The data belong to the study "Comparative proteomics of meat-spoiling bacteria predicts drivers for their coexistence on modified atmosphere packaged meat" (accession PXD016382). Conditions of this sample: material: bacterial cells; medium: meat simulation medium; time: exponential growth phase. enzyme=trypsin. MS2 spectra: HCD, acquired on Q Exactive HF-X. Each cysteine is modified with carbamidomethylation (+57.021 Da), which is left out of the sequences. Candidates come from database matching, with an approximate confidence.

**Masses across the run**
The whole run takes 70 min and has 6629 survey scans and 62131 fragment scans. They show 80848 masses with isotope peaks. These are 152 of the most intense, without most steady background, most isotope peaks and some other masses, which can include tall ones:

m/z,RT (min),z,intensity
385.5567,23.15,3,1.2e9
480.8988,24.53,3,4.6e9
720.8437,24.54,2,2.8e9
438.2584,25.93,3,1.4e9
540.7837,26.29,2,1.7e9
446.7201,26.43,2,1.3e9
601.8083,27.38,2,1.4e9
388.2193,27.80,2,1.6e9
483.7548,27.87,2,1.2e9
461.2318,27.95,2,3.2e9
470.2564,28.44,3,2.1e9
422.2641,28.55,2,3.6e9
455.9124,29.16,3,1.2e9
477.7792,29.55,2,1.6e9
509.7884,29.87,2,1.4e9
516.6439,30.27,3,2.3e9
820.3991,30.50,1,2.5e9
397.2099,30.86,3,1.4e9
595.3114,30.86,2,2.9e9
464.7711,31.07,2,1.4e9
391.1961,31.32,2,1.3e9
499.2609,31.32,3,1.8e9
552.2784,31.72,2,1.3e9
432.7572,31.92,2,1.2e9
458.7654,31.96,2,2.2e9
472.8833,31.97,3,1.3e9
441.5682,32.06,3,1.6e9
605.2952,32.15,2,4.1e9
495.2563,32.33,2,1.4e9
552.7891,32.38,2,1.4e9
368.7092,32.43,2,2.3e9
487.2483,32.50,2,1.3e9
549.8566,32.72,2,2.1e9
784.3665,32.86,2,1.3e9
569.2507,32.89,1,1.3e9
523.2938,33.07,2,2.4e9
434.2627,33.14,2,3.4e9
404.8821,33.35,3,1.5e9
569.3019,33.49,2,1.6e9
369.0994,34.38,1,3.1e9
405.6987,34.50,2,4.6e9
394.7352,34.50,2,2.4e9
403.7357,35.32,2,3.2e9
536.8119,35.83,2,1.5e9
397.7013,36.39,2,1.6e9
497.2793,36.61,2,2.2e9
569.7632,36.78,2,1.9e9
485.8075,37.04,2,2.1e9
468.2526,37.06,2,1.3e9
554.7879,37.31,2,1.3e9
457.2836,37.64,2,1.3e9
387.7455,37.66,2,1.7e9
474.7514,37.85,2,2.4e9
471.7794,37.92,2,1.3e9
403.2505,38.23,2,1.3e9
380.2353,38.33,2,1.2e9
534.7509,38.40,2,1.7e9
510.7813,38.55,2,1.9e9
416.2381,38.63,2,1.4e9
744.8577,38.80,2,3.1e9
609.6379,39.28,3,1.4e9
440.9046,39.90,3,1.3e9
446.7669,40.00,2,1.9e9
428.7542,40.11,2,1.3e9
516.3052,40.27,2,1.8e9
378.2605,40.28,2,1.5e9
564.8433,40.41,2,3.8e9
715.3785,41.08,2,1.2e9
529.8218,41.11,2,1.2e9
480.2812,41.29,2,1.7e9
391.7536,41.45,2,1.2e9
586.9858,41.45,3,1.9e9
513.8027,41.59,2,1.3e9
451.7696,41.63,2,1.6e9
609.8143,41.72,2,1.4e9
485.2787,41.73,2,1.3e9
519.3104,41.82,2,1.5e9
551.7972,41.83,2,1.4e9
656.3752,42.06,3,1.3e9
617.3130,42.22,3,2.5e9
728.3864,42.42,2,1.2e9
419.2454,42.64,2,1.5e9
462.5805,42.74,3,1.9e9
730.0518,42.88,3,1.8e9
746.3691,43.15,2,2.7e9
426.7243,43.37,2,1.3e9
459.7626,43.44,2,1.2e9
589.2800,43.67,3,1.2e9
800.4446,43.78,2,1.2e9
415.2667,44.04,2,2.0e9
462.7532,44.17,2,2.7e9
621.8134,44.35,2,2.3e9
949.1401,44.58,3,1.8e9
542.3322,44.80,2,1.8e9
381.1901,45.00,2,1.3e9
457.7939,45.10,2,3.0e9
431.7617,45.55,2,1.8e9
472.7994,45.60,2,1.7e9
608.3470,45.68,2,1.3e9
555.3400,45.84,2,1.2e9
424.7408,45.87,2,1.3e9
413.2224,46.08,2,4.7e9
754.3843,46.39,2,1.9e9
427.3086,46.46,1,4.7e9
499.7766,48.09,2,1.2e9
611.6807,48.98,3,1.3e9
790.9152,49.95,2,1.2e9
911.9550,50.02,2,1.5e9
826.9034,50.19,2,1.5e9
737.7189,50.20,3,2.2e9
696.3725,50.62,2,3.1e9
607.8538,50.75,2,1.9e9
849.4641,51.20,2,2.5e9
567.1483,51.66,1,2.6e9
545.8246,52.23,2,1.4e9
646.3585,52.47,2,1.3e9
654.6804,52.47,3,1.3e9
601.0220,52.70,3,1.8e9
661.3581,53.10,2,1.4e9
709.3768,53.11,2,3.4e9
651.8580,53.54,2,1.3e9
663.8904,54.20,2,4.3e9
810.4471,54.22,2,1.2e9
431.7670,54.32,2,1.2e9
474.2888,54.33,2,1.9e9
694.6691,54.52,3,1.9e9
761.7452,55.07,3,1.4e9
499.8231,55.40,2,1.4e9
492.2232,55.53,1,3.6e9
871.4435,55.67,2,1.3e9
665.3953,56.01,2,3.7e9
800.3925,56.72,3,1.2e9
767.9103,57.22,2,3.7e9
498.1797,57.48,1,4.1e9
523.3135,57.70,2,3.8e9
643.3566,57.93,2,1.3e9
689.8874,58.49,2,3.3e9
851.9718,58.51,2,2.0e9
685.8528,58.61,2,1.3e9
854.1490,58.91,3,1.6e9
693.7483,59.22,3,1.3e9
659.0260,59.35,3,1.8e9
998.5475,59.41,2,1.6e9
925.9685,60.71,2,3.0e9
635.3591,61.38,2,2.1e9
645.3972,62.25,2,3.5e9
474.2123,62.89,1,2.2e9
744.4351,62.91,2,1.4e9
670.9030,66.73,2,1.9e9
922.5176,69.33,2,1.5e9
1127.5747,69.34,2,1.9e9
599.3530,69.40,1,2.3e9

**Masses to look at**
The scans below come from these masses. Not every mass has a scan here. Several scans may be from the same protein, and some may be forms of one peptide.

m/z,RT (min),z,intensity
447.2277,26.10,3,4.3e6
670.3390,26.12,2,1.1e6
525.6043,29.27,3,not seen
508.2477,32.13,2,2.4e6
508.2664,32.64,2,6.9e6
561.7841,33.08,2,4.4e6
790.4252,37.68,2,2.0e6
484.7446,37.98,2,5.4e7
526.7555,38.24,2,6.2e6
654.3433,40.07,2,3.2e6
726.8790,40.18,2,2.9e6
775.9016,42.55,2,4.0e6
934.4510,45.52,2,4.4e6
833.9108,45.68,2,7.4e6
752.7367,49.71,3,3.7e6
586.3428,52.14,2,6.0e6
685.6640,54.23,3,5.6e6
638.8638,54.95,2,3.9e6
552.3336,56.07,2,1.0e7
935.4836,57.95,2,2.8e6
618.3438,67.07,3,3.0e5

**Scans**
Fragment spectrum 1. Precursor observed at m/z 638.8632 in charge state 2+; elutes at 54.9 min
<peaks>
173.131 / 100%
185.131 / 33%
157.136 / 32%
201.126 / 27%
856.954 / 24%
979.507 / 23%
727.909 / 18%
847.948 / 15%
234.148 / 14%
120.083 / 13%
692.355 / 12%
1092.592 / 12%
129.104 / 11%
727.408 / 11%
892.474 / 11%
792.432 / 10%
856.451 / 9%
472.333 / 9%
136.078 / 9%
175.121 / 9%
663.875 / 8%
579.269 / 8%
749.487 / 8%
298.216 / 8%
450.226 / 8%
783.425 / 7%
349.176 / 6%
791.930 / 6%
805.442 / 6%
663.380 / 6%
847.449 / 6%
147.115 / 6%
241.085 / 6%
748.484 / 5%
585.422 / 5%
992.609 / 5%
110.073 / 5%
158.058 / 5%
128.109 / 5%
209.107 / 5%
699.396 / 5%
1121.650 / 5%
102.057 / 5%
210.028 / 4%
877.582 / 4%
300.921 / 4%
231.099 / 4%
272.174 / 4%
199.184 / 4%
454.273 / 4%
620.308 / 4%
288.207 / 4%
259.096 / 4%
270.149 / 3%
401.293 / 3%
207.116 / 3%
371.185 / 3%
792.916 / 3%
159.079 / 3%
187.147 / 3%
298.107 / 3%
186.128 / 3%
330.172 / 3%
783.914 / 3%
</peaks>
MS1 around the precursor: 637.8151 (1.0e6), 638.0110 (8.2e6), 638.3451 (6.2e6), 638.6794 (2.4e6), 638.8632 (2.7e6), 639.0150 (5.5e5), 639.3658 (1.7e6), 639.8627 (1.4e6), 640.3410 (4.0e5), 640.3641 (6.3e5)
Peptide call: no peptide assigned

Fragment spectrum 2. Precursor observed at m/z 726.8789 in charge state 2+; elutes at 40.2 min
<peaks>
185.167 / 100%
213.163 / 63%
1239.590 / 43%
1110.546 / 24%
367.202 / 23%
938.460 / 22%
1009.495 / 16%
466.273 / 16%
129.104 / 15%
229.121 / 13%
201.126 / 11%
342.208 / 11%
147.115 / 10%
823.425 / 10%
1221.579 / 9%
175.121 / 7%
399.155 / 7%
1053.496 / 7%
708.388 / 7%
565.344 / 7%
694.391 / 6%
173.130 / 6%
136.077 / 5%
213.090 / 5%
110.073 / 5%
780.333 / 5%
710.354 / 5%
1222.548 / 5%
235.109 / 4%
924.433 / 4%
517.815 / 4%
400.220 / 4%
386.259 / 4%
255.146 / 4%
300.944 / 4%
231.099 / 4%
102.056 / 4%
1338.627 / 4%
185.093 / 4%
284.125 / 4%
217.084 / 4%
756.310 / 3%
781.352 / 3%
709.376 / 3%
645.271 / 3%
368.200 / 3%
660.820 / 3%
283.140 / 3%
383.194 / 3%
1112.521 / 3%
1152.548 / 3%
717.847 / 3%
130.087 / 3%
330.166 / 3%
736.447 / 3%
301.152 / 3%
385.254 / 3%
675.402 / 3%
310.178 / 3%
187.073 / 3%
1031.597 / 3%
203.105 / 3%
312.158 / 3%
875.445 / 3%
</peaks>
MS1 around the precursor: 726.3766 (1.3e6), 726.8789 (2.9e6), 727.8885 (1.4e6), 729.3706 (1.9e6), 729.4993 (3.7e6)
Peptide call: IVETADEEVVGYK picked at isotope +1, 0.99
Protein: Uncharacterized protein (RAK27_04780, A0AAW9JR22)
Annotated peaks: 185.167: a2, 213.163: b2, 1239.590: y11, 1110.546: y10, 367.202: y3, 938.460: y8, 1009.495: y9, 466.273: y4, 129.104: y1-H2O, 229.121: int(VE), 201.126: int(VE-CO), 342.208: b3, 147.115: y1, 823.425: y7, 1221.579: y11-H2O, 565.344: y5, 694.391: y6, 136.077: immonium Y, 213.090: int(ET-H2O), 231.099: int(ET), 102.056: immonium E, 130.087: y1-NH3, 310.178: y2, 187.073: int(AD), 203.105: int(ET-CO)

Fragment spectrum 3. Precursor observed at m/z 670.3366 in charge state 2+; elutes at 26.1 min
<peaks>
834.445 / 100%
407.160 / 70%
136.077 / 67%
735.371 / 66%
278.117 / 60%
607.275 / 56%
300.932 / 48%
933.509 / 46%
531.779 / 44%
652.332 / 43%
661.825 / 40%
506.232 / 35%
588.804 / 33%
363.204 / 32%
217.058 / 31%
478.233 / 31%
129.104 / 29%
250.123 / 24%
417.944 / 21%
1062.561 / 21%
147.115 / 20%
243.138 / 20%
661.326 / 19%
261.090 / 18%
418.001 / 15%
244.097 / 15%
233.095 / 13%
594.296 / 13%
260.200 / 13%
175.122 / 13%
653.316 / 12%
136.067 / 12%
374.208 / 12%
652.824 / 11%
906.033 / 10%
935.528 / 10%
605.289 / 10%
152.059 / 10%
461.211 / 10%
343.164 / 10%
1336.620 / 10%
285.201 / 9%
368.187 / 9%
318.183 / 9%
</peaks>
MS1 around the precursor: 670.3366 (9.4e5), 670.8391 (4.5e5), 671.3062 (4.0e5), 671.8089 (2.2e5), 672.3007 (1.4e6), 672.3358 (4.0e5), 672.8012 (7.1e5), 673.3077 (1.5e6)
Peptide call: YNEVVKEDSTR, 0.99
Protein: Uncharacterized protein (RAK27_04780, A0AAW9JR22)
Annotated peaks: 834.445: y7, 407.160: b3, 136.077: immonium Y, 735.371: y6, 278.117: b2, 607.275: y5, 933.509: y8, 531.779: y9++, 661.825: prec-NH3++, 506.232: b4, 588.804: y10++, 363.204: y3, 478.233: y4, 250.123: a2, 1062.561: y9, 661.326: prec-H2O++, 261.090: b2-NH3, 244.097: int(NE), 175.122: y1, 461.211: y4-NH3, 343.164: int(NEV), 368.187: y6++

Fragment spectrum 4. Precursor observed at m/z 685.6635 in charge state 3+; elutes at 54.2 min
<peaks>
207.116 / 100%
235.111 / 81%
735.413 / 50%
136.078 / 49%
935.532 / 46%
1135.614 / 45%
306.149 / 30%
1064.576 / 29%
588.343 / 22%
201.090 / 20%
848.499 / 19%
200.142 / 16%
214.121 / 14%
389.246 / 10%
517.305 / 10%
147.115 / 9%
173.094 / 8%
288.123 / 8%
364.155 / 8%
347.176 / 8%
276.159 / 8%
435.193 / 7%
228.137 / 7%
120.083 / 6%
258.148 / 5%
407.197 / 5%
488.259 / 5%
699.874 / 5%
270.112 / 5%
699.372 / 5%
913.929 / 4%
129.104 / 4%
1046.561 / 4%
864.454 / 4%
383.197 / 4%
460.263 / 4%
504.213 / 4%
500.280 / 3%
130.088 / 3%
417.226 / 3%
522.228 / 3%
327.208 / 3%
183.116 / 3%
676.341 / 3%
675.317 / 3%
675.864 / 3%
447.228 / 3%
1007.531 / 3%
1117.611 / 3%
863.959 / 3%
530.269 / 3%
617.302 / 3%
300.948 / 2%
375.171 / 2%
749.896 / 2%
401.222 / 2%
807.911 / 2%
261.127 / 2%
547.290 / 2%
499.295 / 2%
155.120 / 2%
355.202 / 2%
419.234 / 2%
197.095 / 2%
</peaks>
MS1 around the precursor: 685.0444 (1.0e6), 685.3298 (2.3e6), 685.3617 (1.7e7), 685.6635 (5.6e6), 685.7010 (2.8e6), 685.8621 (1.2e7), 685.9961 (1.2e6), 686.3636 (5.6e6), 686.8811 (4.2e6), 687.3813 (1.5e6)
Peptide call: NLGFCITGEHSFMLGQDK picked at isotope +1, 0.40
Protein: GNAT family N-acetyltransferase (RAK27_04335, A0AAW9JTF2), if the peptide is right
Annotated peaks: 200.142: a2, 147.115: y1, 228.137: b2, 120.083: immonium F, 913.929: y16++, 129.104: y1-H2O, 130.088: y1-NH3, 675.317: y12++, 447.228: y4

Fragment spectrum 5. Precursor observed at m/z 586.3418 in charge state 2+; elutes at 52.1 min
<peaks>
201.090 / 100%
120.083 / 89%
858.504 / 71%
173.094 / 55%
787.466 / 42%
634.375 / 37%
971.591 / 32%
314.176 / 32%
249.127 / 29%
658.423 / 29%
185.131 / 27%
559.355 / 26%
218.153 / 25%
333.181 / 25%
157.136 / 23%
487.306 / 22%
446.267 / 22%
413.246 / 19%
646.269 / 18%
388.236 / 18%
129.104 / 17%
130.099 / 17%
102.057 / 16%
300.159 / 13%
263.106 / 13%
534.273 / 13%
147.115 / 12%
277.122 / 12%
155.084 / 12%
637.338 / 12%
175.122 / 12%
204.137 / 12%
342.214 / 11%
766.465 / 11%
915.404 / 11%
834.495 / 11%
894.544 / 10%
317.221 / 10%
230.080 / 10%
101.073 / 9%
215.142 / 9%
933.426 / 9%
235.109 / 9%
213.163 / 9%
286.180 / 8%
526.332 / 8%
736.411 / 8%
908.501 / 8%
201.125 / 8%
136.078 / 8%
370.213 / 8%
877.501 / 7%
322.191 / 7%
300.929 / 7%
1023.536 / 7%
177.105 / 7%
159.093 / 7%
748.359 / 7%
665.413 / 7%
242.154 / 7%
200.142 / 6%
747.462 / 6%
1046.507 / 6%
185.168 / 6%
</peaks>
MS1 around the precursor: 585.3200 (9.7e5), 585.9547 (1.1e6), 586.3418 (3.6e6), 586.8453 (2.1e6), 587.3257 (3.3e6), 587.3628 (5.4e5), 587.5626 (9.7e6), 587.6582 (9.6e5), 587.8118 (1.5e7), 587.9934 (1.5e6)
Peptide call: AEIAEVLIDAK, 0.99
Protein: Uncharacterized protein (RAK27_04780, A0AAW9JR22)
Annotated peaks: 201.090: b2, 858.504: y8, 173.094: a2, 787.466: y7, 971.591: y9, 314.176: b3, 658.423: y6, 185.131: int(IA), 559.355: y5, 218.153: y2, 333.181: y3, 157.136: int(IA-CO), 446.267: y4, 413.246: int(IAEV), 129.104: y1-H2O, 102.057: immonium E, 300.159: int(AEV), 147.115: y1, 213.163: int(VL), 286.180: a3, 201.125: y2-NH3, 200.142: y2-H2O, 185.168: int(VL-CO)

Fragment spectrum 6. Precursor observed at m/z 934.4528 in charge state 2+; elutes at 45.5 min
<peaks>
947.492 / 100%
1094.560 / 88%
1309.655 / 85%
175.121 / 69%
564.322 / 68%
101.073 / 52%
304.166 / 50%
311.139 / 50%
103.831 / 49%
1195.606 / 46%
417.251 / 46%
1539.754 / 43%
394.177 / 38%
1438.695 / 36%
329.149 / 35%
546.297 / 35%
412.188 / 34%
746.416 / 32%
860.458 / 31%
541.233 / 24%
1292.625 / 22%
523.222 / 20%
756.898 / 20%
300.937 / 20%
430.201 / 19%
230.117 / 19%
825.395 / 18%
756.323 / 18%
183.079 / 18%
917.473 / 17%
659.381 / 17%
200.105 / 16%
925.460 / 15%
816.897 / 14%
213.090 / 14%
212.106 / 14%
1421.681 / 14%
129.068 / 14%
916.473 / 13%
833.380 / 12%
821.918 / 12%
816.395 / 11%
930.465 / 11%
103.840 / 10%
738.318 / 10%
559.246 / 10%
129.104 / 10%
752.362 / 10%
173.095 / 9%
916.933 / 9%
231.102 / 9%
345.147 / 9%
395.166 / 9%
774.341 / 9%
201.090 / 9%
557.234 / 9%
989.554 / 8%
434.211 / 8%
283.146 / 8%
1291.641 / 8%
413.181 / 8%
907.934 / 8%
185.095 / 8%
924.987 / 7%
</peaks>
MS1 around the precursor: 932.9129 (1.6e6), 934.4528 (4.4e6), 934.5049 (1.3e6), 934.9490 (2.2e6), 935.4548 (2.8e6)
Peptide call: EAQTENTFSNSLEIER, 0.99
Protein: GNAT family N-acetyltransferase (RAK27_04335, A0AAW9JTF2)
Annotated peaks: 947.492: y8, 1094.560: y9, 1309.655: y11, 175.121: y1, 101.073: immonium Q, 304.166: y2, 311.139: b3-H2O, 1195.606: y10, 417.251: y3, 1539.754: y13, 1438.695: y12, 329.149: b3, 546.297: y4, 412.188: b4-H2O, 746.416: y6, 860.458: y7, 541.233: b5-H2O, 1292.625: y11-NH3, 430.201: b4, 230.117: int(QT), 825.395: y14-H2O++, 756.323: b7-H2O, 183.079: b2-H2O, 659.381: y5, 200.105: int(AQ), 213.090: int(TE-H2O), 212.106: int(QT-H2O), 1421.681: y12-NH3, 930.465: y8-NH3, 559.246: b5, 173.095: a2, 231.102: int(TE), 345.147: int(TEN), 774.341: b7, 201.090: b2, 1291.641: y11-H2O

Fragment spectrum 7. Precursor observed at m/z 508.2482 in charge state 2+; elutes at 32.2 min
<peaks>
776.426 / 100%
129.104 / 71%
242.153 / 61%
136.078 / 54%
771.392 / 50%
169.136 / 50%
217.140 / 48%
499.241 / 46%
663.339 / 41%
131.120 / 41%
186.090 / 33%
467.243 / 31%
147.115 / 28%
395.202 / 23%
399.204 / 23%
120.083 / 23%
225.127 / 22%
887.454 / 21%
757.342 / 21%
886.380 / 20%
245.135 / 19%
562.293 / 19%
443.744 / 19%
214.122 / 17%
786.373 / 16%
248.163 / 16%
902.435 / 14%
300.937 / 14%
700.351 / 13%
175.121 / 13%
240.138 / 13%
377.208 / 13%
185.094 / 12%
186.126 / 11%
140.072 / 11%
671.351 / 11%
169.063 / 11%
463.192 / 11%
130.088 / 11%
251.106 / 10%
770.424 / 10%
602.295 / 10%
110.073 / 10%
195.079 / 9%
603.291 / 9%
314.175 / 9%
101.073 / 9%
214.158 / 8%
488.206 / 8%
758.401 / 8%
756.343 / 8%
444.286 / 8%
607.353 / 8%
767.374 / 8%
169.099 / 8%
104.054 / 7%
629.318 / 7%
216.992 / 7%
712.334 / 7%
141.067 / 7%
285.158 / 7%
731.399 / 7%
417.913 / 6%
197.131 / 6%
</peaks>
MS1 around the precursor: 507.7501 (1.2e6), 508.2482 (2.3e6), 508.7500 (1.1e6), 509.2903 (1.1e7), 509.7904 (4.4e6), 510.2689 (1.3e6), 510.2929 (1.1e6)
Peptide call: QTDYLM[Oxidation]TK, 0.99
Protein: GNAT family N-acetyltransferase (RAK27_04335, A0AAW9JTF2)
Annotated peaks: 129.104: y1-H2O, 136.078: immonium Y, 499.241: prec-H2O++, 147.115: y1, 395.202: y3, 786.373: y6, 248.163: y2, 671.351: y5, 130.088: y1-NH3, 603.291: b5-H2O, 101.073: a1, 444.286: y4-CH4SO, 607.353: y5-CH4SO, 104.054: immonium M

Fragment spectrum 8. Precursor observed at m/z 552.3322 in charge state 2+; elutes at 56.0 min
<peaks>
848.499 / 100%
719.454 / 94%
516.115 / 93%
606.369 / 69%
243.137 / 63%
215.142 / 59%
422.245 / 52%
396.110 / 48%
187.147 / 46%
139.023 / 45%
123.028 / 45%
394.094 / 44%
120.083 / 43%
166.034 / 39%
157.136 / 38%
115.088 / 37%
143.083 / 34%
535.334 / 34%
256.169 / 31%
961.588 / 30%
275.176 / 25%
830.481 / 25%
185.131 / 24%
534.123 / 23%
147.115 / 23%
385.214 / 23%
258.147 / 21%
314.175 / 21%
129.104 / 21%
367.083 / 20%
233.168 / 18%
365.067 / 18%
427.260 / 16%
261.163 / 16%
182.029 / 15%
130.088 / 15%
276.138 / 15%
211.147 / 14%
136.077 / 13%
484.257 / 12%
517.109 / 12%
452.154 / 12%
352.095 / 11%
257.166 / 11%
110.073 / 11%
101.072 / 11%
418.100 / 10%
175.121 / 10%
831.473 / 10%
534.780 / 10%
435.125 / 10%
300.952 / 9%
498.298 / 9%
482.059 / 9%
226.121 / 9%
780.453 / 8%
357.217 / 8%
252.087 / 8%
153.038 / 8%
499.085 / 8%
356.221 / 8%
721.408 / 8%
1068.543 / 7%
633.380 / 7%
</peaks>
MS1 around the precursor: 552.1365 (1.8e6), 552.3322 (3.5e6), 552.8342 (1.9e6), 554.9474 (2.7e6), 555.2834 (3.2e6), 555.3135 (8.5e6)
Peptide call: AAIELALFQK, 0.99
Protein: Uncharacterized protein (RAK27_04780, A0AAW9JR22)
Annotated peaks: 848.499: y7, 719.454: y6, 606.369: y5, 243.137: int(IE), 215.142: int(IE-CO), 422.245: y3, 120.083: immonium F, 157.136: int(AI-CO), 115.088: a2, 143.083: b2, 535.334: y4, 256.169: b3, 961.588: y8, 275.176: y2, 830.481: y7-H2O, 185.131: int(AI), 147.115: y1, 385.214: b4, 258.147: y2-NH3, 314.175: int(AIE), 129.104: y1-H2O, 233.168: int(LF-CO), 427.260: int(AIEL), 261.163: int(LF), 130.088: y1-NH3, 276.138: int(FQ), 257.166: y2-H2O, 101.072: immonium Q, 831.473: y7-NH3, 498.298: b5, 357.217: a4, 356.221: int(IEL)

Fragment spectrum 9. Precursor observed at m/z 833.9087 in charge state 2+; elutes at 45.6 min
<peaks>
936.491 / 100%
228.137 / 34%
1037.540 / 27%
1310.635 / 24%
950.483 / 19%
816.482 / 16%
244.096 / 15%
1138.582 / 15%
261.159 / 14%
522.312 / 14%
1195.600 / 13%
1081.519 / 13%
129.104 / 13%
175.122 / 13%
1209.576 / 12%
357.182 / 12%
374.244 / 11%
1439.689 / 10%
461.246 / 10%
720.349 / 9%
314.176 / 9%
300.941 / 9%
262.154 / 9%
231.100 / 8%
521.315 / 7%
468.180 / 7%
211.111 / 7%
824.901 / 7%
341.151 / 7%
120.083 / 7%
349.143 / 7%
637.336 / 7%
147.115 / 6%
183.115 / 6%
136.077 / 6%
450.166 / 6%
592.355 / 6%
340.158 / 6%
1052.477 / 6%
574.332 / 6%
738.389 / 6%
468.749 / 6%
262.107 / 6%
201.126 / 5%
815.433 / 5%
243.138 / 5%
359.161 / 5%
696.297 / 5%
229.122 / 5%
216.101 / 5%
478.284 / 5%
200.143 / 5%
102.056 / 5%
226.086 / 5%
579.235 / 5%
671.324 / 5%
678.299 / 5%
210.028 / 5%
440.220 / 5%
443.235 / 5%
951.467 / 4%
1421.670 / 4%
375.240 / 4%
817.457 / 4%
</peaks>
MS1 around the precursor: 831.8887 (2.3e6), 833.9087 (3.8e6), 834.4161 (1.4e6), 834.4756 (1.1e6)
Peptide call: EGTAVQMGGATADFVGR, 0.90
Protein: Chloride channel protein (RAK27_02460, A0AAW9JVJ5)
Annotated peaks: 950.483: y10, 1081.519: y11, 175.122: y1, 1209.576: y12, 824.901: prec-H2O++, 341.151: b4-H2O, 120.083: immonium F, 359.161: b4, 478.284: y4, 102.056: a1, 440.220: b5-H2O

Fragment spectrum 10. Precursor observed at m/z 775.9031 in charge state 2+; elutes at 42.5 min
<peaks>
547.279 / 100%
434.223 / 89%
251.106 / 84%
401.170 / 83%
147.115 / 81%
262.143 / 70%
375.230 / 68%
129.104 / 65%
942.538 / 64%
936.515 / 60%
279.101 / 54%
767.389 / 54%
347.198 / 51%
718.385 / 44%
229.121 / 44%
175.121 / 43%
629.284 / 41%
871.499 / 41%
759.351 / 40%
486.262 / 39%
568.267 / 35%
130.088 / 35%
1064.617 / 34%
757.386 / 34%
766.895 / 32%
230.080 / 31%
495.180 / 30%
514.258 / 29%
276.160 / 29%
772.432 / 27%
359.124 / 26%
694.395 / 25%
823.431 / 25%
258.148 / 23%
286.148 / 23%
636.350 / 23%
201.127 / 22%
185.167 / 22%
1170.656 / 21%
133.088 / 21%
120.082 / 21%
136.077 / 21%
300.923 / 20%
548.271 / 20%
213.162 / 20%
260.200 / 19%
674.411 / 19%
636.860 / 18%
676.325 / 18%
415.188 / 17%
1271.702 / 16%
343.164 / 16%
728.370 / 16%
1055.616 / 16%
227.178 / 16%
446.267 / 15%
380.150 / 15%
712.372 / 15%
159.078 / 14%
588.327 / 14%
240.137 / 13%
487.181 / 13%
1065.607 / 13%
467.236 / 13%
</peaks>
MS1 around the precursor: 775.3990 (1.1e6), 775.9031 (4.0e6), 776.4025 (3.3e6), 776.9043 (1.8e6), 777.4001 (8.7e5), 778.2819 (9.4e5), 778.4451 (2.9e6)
Peptide call: DNEQKLETFVAEK, 0.99
Protein: Glycosyl hydrolase family 8 (RAK27_11135, A0AAW9JX64)
Annotated peaks: 147.115: y1, 129.104: y1-H2O, 936.515: y8, 767.389: prec-NH3++, 347.198: y3, 718.385: y12++, 130.088: y1-NH3, 1064.617: y9, 766.895: prec-H2O++, 230.080: b2, 276.160: y2, 359.124: b3, 823.431: y7, 258.148: y2-H2O, 120.082: immonium F, 728.370: b6, 446.267: y4, 588.327: y10-NH3++, 487.181: b4

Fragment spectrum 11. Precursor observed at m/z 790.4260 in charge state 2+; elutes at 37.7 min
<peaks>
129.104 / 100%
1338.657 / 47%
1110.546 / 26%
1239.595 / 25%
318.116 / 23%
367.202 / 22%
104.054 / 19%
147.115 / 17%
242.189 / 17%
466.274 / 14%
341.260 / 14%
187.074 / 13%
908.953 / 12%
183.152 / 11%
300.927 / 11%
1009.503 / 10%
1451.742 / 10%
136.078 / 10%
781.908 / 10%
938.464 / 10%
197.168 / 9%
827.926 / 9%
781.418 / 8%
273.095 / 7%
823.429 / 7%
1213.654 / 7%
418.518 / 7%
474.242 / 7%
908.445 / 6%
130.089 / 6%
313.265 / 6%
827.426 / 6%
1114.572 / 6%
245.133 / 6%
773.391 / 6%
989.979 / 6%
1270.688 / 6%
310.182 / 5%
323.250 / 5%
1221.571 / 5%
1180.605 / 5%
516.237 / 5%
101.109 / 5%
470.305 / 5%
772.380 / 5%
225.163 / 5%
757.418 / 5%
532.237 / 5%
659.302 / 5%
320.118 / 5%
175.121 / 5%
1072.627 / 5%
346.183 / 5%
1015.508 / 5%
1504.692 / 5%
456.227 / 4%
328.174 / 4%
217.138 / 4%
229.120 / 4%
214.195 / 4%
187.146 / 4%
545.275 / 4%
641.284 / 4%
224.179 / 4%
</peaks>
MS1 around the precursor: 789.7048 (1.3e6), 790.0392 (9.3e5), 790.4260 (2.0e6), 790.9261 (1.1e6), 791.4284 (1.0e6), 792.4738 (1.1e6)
Peptide call: KIVETADEEVVGYK, 0.99
Protein: Uncharacterized protein (RAK27_04780, A0AAW9JR22)
Annotated peaks: 129.104: y1-H2O, 1338.657: y12, 1110.546: y10, 1239.595: y11, 367.202: y3, 147.115: y1, 242.189: b2, 466.274: y4, 341.260: b3, 187.074: int(AD), 1009.503: y9, 1451.742: y13, 136.078: immonium Y, 781.908: prec-NH3++, 938.464: y8, 781.418: prec-H2O++, 823.429: y7, 1213.654: b11, 130.089: y1-NH3, 313.265: a3, 1114.572: b10, 1270.688: b12, 310.182: y2, 323.250: b3-H2O, 1221.571: y11-H2O, 101.109: a1, 470.305: b4, 225.163: b2-NH3, 757.418: b7, 1015.508: b9, 229.120: int(VE), 214.195: a2, 224.179: b2-H2O

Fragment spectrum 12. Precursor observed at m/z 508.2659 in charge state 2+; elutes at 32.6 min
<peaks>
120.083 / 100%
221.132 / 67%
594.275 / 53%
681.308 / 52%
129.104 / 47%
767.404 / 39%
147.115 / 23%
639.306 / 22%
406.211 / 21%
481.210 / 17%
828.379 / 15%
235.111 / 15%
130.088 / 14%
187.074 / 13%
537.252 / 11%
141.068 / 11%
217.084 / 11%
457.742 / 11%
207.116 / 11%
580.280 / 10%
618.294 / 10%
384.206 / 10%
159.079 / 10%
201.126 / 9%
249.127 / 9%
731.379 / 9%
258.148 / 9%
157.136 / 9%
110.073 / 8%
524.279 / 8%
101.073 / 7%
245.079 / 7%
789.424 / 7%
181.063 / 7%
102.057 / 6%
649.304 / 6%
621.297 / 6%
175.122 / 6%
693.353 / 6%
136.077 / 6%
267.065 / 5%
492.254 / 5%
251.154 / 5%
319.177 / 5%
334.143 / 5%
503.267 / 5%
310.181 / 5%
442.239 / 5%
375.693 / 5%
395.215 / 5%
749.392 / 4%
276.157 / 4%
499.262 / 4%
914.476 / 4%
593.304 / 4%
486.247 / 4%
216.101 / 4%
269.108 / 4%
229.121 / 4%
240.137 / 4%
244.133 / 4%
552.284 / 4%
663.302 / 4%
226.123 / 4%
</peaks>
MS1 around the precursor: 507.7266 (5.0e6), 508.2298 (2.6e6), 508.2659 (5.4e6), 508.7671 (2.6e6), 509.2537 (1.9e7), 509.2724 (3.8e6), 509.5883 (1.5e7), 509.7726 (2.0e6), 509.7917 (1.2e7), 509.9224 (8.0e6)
Peptide call: TFKDTFEK, 0.99
Protein: GNAT family N-acetyltransferase (RAK27_04335, A0AAW9JTF2)
Annotated peaks: 120.083: immonium F, 221.132: a2, 129.104: y1-H2O, 767.404: y6, 147.115: y1, 639.306: y5, 130.088: y1-NH3, 217.084: int(DT), 457.742: y7++, 384.206: y6++, 249.127: b2, 258.148: y2-H2O, 524.279: y4, 102.057: immonium E, 621.297: y5-H2O, 492.254: b4, 375.693: y6-NH3++, 749.392: y6-H2O, 276.157: y2, 499.262: prec-H2O++, 914.476: y7, 593.304: b5, 244.133: int(KD)

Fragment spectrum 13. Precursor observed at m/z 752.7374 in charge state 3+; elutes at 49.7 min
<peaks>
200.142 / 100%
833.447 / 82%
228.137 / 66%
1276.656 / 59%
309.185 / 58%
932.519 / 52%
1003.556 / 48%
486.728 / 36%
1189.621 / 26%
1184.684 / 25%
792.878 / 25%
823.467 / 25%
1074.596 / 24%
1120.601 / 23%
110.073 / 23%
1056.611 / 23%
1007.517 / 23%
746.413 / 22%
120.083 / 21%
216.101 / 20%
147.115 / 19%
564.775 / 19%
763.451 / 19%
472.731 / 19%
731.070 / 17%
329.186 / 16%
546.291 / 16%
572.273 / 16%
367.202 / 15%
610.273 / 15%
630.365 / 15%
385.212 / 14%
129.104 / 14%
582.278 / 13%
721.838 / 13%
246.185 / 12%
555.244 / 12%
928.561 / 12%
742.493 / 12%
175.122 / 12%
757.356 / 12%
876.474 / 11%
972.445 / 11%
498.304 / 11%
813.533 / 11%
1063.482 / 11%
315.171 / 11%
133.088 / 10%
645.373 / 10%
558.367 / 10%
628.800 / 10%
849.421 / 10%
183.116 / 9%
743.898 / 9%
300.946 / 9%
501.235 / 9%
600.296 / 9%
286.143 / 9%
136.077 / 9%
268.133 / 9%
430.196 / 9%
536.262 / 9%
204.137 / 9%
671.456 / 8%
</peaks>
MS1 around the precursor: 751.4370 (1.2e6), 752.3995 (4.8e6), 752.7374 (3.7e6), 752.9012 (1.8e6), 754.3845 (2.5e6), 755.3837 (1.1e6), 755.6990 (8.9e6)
Peptide call: unknown

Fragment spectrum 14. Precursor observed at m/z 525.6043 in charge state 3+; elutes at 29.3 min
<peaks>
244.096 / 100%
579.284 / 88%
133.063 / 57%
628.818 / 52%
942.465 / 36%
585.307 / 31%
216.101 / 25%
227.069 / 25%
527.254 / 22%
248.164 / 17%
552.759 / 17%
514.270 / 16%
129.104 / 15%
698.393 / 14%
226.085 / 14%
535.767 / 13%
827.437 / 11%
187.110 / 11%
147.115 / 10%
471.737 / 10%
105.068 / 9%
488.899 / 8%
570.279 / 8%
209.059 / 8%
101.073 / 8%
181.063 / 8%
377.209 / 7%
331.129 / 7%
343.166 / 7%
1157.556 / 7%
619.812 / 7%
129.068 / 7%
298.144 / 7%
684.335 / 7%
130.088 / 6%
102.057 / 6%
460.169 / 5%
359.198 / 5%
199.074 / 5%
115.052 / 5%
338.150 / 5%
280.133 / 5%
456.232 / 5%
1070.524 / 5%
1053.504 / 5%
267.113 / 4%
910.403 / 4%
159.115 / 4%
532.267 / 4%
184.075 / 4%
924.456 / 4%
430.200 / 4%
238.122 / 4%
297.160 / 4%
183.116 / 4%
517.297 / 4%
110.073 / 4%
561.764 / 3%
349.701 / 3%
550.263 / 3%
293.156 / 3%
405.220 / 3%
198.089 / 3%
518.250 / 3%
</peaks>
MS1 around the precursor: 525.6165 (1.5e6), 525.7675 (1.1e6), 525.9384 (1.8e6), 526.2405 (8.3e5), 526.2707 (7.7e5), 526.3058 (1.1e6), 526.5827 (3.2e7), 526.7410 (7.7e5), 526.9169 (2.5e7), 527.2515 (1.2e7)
Peptide call: no peptide assigned

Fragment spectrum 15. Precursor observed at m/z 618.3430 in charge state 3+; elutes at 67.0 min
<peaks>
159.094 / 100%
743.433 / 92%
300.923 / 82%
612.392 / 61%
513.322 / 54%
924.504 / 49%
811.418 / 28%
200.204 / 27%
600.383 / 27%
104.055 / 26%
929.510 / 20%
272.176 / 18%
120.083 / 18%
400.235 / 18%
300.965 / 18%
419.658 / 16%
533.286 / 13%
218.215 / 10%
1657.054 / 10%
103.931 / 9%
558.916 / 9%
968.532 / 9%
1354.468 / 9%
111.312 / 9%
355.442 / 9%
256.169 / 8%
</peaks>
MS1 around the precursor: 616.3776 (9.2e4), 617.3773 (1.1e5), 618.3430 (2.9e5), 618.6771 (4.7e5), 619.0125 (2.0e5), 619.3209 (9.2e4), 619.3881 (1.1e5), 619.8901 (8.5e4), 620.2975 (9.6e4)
Peptide call: LDHFLANLWMVLQPR, 0.99
Protein: Thiamine diphosphokinase (RAK27_17190, A0AAW9K982)
Annotated peaks: 159.094: immonium W, 743.433: y6, 612.392: y5, 513.322: y4, 924.504: b8, 811.418: b7, 104.055: immonium M, 929.510: y7, 272.176: y2, 120.083: immonium F, 400.235: y3

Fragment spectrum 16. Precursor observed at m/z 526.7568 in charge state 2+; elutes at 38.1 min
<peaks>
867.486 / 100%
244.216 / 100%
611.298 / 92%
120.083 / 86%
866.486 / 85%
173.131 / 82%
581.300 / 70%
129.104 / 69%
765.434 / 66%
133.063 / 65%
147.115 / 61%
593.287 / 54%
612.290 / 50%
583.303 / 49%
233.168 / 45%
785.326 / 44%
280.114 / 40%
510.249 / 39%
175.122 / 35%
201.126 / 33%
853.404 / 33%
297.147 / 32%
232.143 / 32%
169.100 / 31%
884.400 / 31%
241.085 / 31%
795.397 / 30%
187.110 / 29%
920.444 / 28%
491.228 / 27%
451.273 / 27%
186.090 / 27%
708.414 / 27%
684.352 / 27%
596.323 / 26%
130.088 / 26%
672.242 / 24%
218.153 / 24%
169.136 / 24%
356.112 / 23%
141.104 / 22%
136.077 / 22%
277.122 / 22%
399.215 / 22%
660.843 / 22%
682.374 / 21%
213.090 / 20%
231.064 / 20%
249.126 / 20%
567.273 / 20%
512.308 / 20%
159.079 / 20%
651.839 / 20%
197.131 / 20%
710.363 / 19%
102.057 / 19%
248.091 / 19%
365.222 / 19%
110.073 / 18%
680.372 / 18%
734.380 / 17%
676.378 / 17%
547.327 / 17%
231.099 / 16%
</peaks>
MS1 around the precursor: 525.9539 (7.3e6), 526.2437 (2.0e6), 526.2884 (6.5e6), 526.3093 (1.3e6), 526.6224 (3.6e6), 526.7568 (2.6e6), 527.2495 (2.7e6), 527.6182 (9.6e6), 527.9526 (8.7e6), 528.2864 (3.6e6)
Peptide call: KGTLFEEDN, 0.90
Protein: Chloride channel protein (RAK27_02460, A0AAW9JVJ5)
Annotated peaks: 120.083: immonium F, 133.063: y1, 169.100: b2-NH3, 920.444: b8, 231.064: y2-NH3, 102.057: immonium E, 248.091: y2, 676.378: b6, 547.327: b5

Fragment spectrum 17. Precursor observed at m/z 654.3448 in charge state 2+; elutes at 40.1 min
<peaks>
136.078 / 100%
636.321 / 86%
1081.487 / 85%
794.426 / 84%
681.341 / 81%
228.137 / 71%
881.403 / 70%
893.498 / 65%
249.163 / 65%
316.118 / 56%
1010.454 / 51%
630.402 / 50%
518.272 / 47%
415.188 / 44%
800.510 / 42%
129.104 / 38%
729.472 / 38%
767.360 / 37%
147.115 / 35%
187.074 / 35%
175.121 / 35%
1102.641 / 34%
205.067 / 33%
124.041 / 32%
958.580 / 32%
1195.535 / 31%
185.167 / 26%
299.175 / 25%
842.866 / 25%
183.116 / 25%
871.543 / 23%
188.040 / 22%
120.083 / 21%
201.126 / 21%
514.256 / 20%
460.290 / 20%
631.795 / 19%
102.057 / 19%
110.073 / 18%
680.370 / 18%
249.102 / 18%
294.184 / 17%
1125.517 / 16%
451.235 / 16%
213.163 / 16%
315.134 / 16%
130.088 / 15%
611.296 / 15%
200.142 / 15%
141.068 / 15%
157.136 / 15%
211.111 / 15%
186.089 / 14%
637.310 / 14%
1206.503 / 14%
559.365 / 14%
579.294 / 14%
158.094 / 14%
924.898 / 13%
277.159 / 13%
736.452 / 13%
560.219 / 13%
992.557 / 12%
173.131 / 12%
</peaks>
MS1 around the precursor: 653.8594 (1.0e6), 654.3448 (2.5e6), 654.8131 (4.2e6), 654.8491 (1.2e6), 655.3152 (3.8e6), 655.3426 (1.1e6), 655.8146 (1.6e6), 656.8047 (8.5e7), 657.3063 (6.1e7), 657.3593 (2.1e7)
Peptide call: ADEVVIYGGTAGR, 0.99
Protein: Thiamine diphosphokinase (RAK27_17190, A0AAW9K982)
Annotated peaks: 136.078: immonium Y, 794.426: y8, 681.341: y7, 893.498: y9, 316.118: b3, 518.272: y6, 415.188: b4, 187.074: b2, 175.121: y1, 514.256: b5, 102.057: immonium E, 158.094: y1-NH3, 992.557: y10
Another precursor seems to contribute: INAENMGQFER (2+), giving 228.137: b2, 299.175: b3, 451.235: y3, 579.294: y4, 636.321: y5, 767.360: y6, 881.403: y7, 1010.454: y8, 1081.487: y9, 1195.535: y10

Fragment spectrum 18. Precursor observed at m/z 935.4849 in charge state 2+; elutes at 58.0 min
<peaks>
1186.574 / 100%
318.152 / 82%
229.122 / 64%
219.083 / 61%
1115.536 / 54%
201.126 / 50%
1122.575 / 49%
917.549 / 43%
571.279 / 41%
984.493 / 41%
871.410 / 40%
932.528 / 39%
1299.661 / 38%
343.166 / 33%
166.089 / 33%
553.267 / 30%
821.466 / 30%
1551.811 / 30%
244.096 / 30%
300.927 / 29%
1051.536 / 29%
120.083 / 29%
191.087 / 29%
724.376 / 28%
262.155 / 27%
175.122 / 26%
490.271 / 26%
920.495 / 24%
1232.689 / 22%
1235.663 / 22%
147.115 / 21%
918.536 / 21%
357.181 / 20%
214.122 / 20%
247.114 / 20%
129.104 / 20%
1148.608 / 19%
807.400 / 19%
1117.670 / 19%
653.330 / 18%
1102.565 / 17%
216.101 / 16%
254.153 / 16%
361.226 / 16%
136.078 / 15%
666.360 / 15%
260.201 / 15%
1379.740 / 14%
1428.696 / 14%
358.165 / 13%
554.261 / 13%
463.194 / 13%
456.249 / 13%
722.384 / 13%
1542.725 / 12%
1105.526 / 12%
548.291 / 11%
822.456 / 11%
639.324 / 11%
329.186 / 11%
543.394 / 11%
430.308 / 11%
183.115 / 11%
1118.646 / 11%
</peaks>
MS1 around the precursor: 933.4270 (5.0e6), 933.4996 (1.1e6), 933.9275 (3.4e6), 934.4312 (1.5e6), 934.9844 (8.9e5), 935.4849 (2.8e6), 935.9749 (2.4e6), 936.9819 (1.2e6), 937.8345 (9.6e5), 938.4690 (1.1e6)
Peptide call: M[Oxidation]AVGDFDSISTADLAVLK picked at isotope +1, 0.90
Protein: Thiamine diphosphokinase (RAK27_17190, A0AAW9K982)
Annotated peaks: 318.152: b3, 219.083: b2, 917.549: y9, 1551.811: y15, 120.083: immonium F, 191.087: a2, 1232.689: y12, 147.115: y1, 129.104: y1-H2O, 1117.670: y11, 254.153: b3-CH4SO, 260.201: y2, 543.394: y5, 430.308: y4

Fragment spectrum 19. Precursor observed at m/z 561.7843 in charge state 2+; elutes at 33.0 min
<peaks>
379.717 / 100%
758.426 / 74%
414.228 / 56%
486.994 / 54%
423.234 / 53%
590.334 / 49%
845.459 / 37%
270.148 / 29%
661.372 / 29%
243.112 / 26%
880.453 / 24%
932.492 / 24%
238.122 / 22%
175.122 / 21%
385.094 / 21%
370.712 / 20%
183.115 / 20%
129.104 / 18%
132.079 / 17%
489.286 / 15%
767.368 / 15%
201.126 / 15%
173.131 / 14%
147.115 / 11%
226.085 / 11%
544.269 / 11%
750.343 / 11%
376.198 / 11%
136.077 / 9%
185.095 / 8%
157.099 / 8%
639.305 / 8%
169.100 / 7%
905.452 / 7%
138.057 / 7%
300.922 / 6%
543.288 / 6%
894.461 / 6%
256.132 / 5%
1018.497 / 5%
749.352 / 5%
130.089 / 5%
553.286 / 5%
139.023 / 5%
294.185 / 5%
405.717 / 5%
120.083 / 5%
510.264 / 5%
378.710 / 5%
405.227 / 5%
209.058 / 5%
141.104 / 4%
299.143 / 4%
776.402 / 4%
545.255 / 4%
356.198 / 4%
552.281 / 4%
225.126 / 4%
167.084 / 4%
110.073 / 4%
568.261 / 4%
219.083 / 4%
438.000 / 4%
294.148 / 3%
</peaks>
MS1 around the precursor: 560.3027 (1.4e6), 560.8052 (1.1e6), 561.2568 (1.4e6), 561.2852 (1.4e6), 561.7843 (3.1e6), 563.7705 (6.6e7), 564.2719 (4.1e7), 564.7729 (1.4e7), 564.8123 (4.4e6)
Peptide call: NQIQEESFK, 0.90
Protein: Uncharacterized protein (RAK27_04780, A0AAW9JR22)
Annotated peaks: 243.112: b2, 880.453: y7, 129.104: y1-H2O, 767.368: y6, 147.115: y1, 226.085: b2-NH3, 750.343: y6-NH3, 639.305: y5, 749.352: y6-H2O, 130.089: y1-NH3, 294.185: y2, 120.083: immonium F, 510.264: y4, 356.198: b3

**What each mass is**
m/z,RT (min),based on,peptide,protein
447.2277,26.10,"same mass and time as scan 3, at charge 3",YNEVVKEDSTR,Uncharacterized protein (A0AAW9JR22)
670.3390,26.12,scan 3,YNEVVKEDSTR,Uncharacterized protein (A0AAW9JR22)
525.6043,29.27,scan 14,unlabelled,-
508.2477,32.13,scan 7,QTDYLM[Oxidation]TK,GNAT family N-acetyltransferase (A0AAW9JTF2)
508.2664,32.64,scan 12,TFKDTFEK,GNAT family N-acetyltransferase (A0AAW9JTF2)
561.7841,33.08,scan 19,NQIQEESFK,Uncharacterized protein (A0AAW9JR22)
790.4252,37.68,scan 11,KIVETADEEVVGYK,Uncharacterized protein (A0AAW9JR22)
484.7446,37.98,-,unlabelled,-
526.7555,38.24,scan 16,KGTLFEEDN,Chloride channel protein (A0AAW9JVJ5)
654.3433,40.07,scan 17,ADEVVIYGGTAGR,Thiamine diphosphokinase (A0AAW9K982)
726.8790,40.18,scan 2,IVETADEEVVGYK picked at isotope +1,Uncharacterized protein (A0AAW9JR22)
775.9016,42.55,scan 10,DNEQKLETFVAEK,Glycosyl hydrolase family 8 (A0AAW9JX64)
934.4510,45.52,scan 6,EAQTENTFSNSLEIER,GNAT family N-acetyltransferase (A0AAW9JTF2)
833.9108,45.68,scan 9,EGTAVQMGGATADFVGR,Chloride channel protein (A0AAW9JVJ5)
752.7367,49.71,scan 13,unlabelled,-
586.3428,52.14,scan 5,AEIAEVLIDAK,Uncharacterized protein (A0AAW9JR22)
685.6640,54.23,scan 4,NLGFCITGEHSFMLGQDK picked at isotope +1 (only a guess),"GNAT family N-acetyltransferase (A0AAW9JTF2), if the peptide is right"
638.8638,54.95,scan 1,unlabelled,-
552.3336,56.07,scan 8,AAIELALFQK,Uncharacterized protein (A0AAW9JR22)
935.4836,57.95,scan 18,M[Oxidation]AVGDFDSISTADLAVLK picked at isotope +1,Thiamine diphosphokinase (A0AAW9K982)
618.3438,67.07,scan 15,LDHFLANLWMVLQPR,Thiamine diphosphokinase (A0AAW9K982)

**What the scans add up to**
- Scans 2, 3, 5, 8, 11 and 19: 6 peptides of Uncharacterized protein (RAK27_04780, A0AAW9JR22). These scans cover residues 38-46, 88-98, 134-144, 149-162 and 165-174 of its 220 residues.
- Scans 6, 7 and 12: 3 peptides of GNAT family N-acetyltransferase (RAK27_04335, A0AAW9JTF2). These scans cover residues 23-30, 80-95 and 162-169 of its 171 residues. Scan 4 may belong here too.
- Scans 9 and 16: 2 peptides of Chloride channel protein (RAK27_02460, A0AAW9JVJ5). These scans cover residues 130-146 and 417-425 of its 425 residues.
- Scans 15, 17 and 18: 3 peptides of Thiamine diphosphokinase (RAK27_17190, A0AAW9K982). These scans cover residues 48-65 and 96-123 of its 216 residues.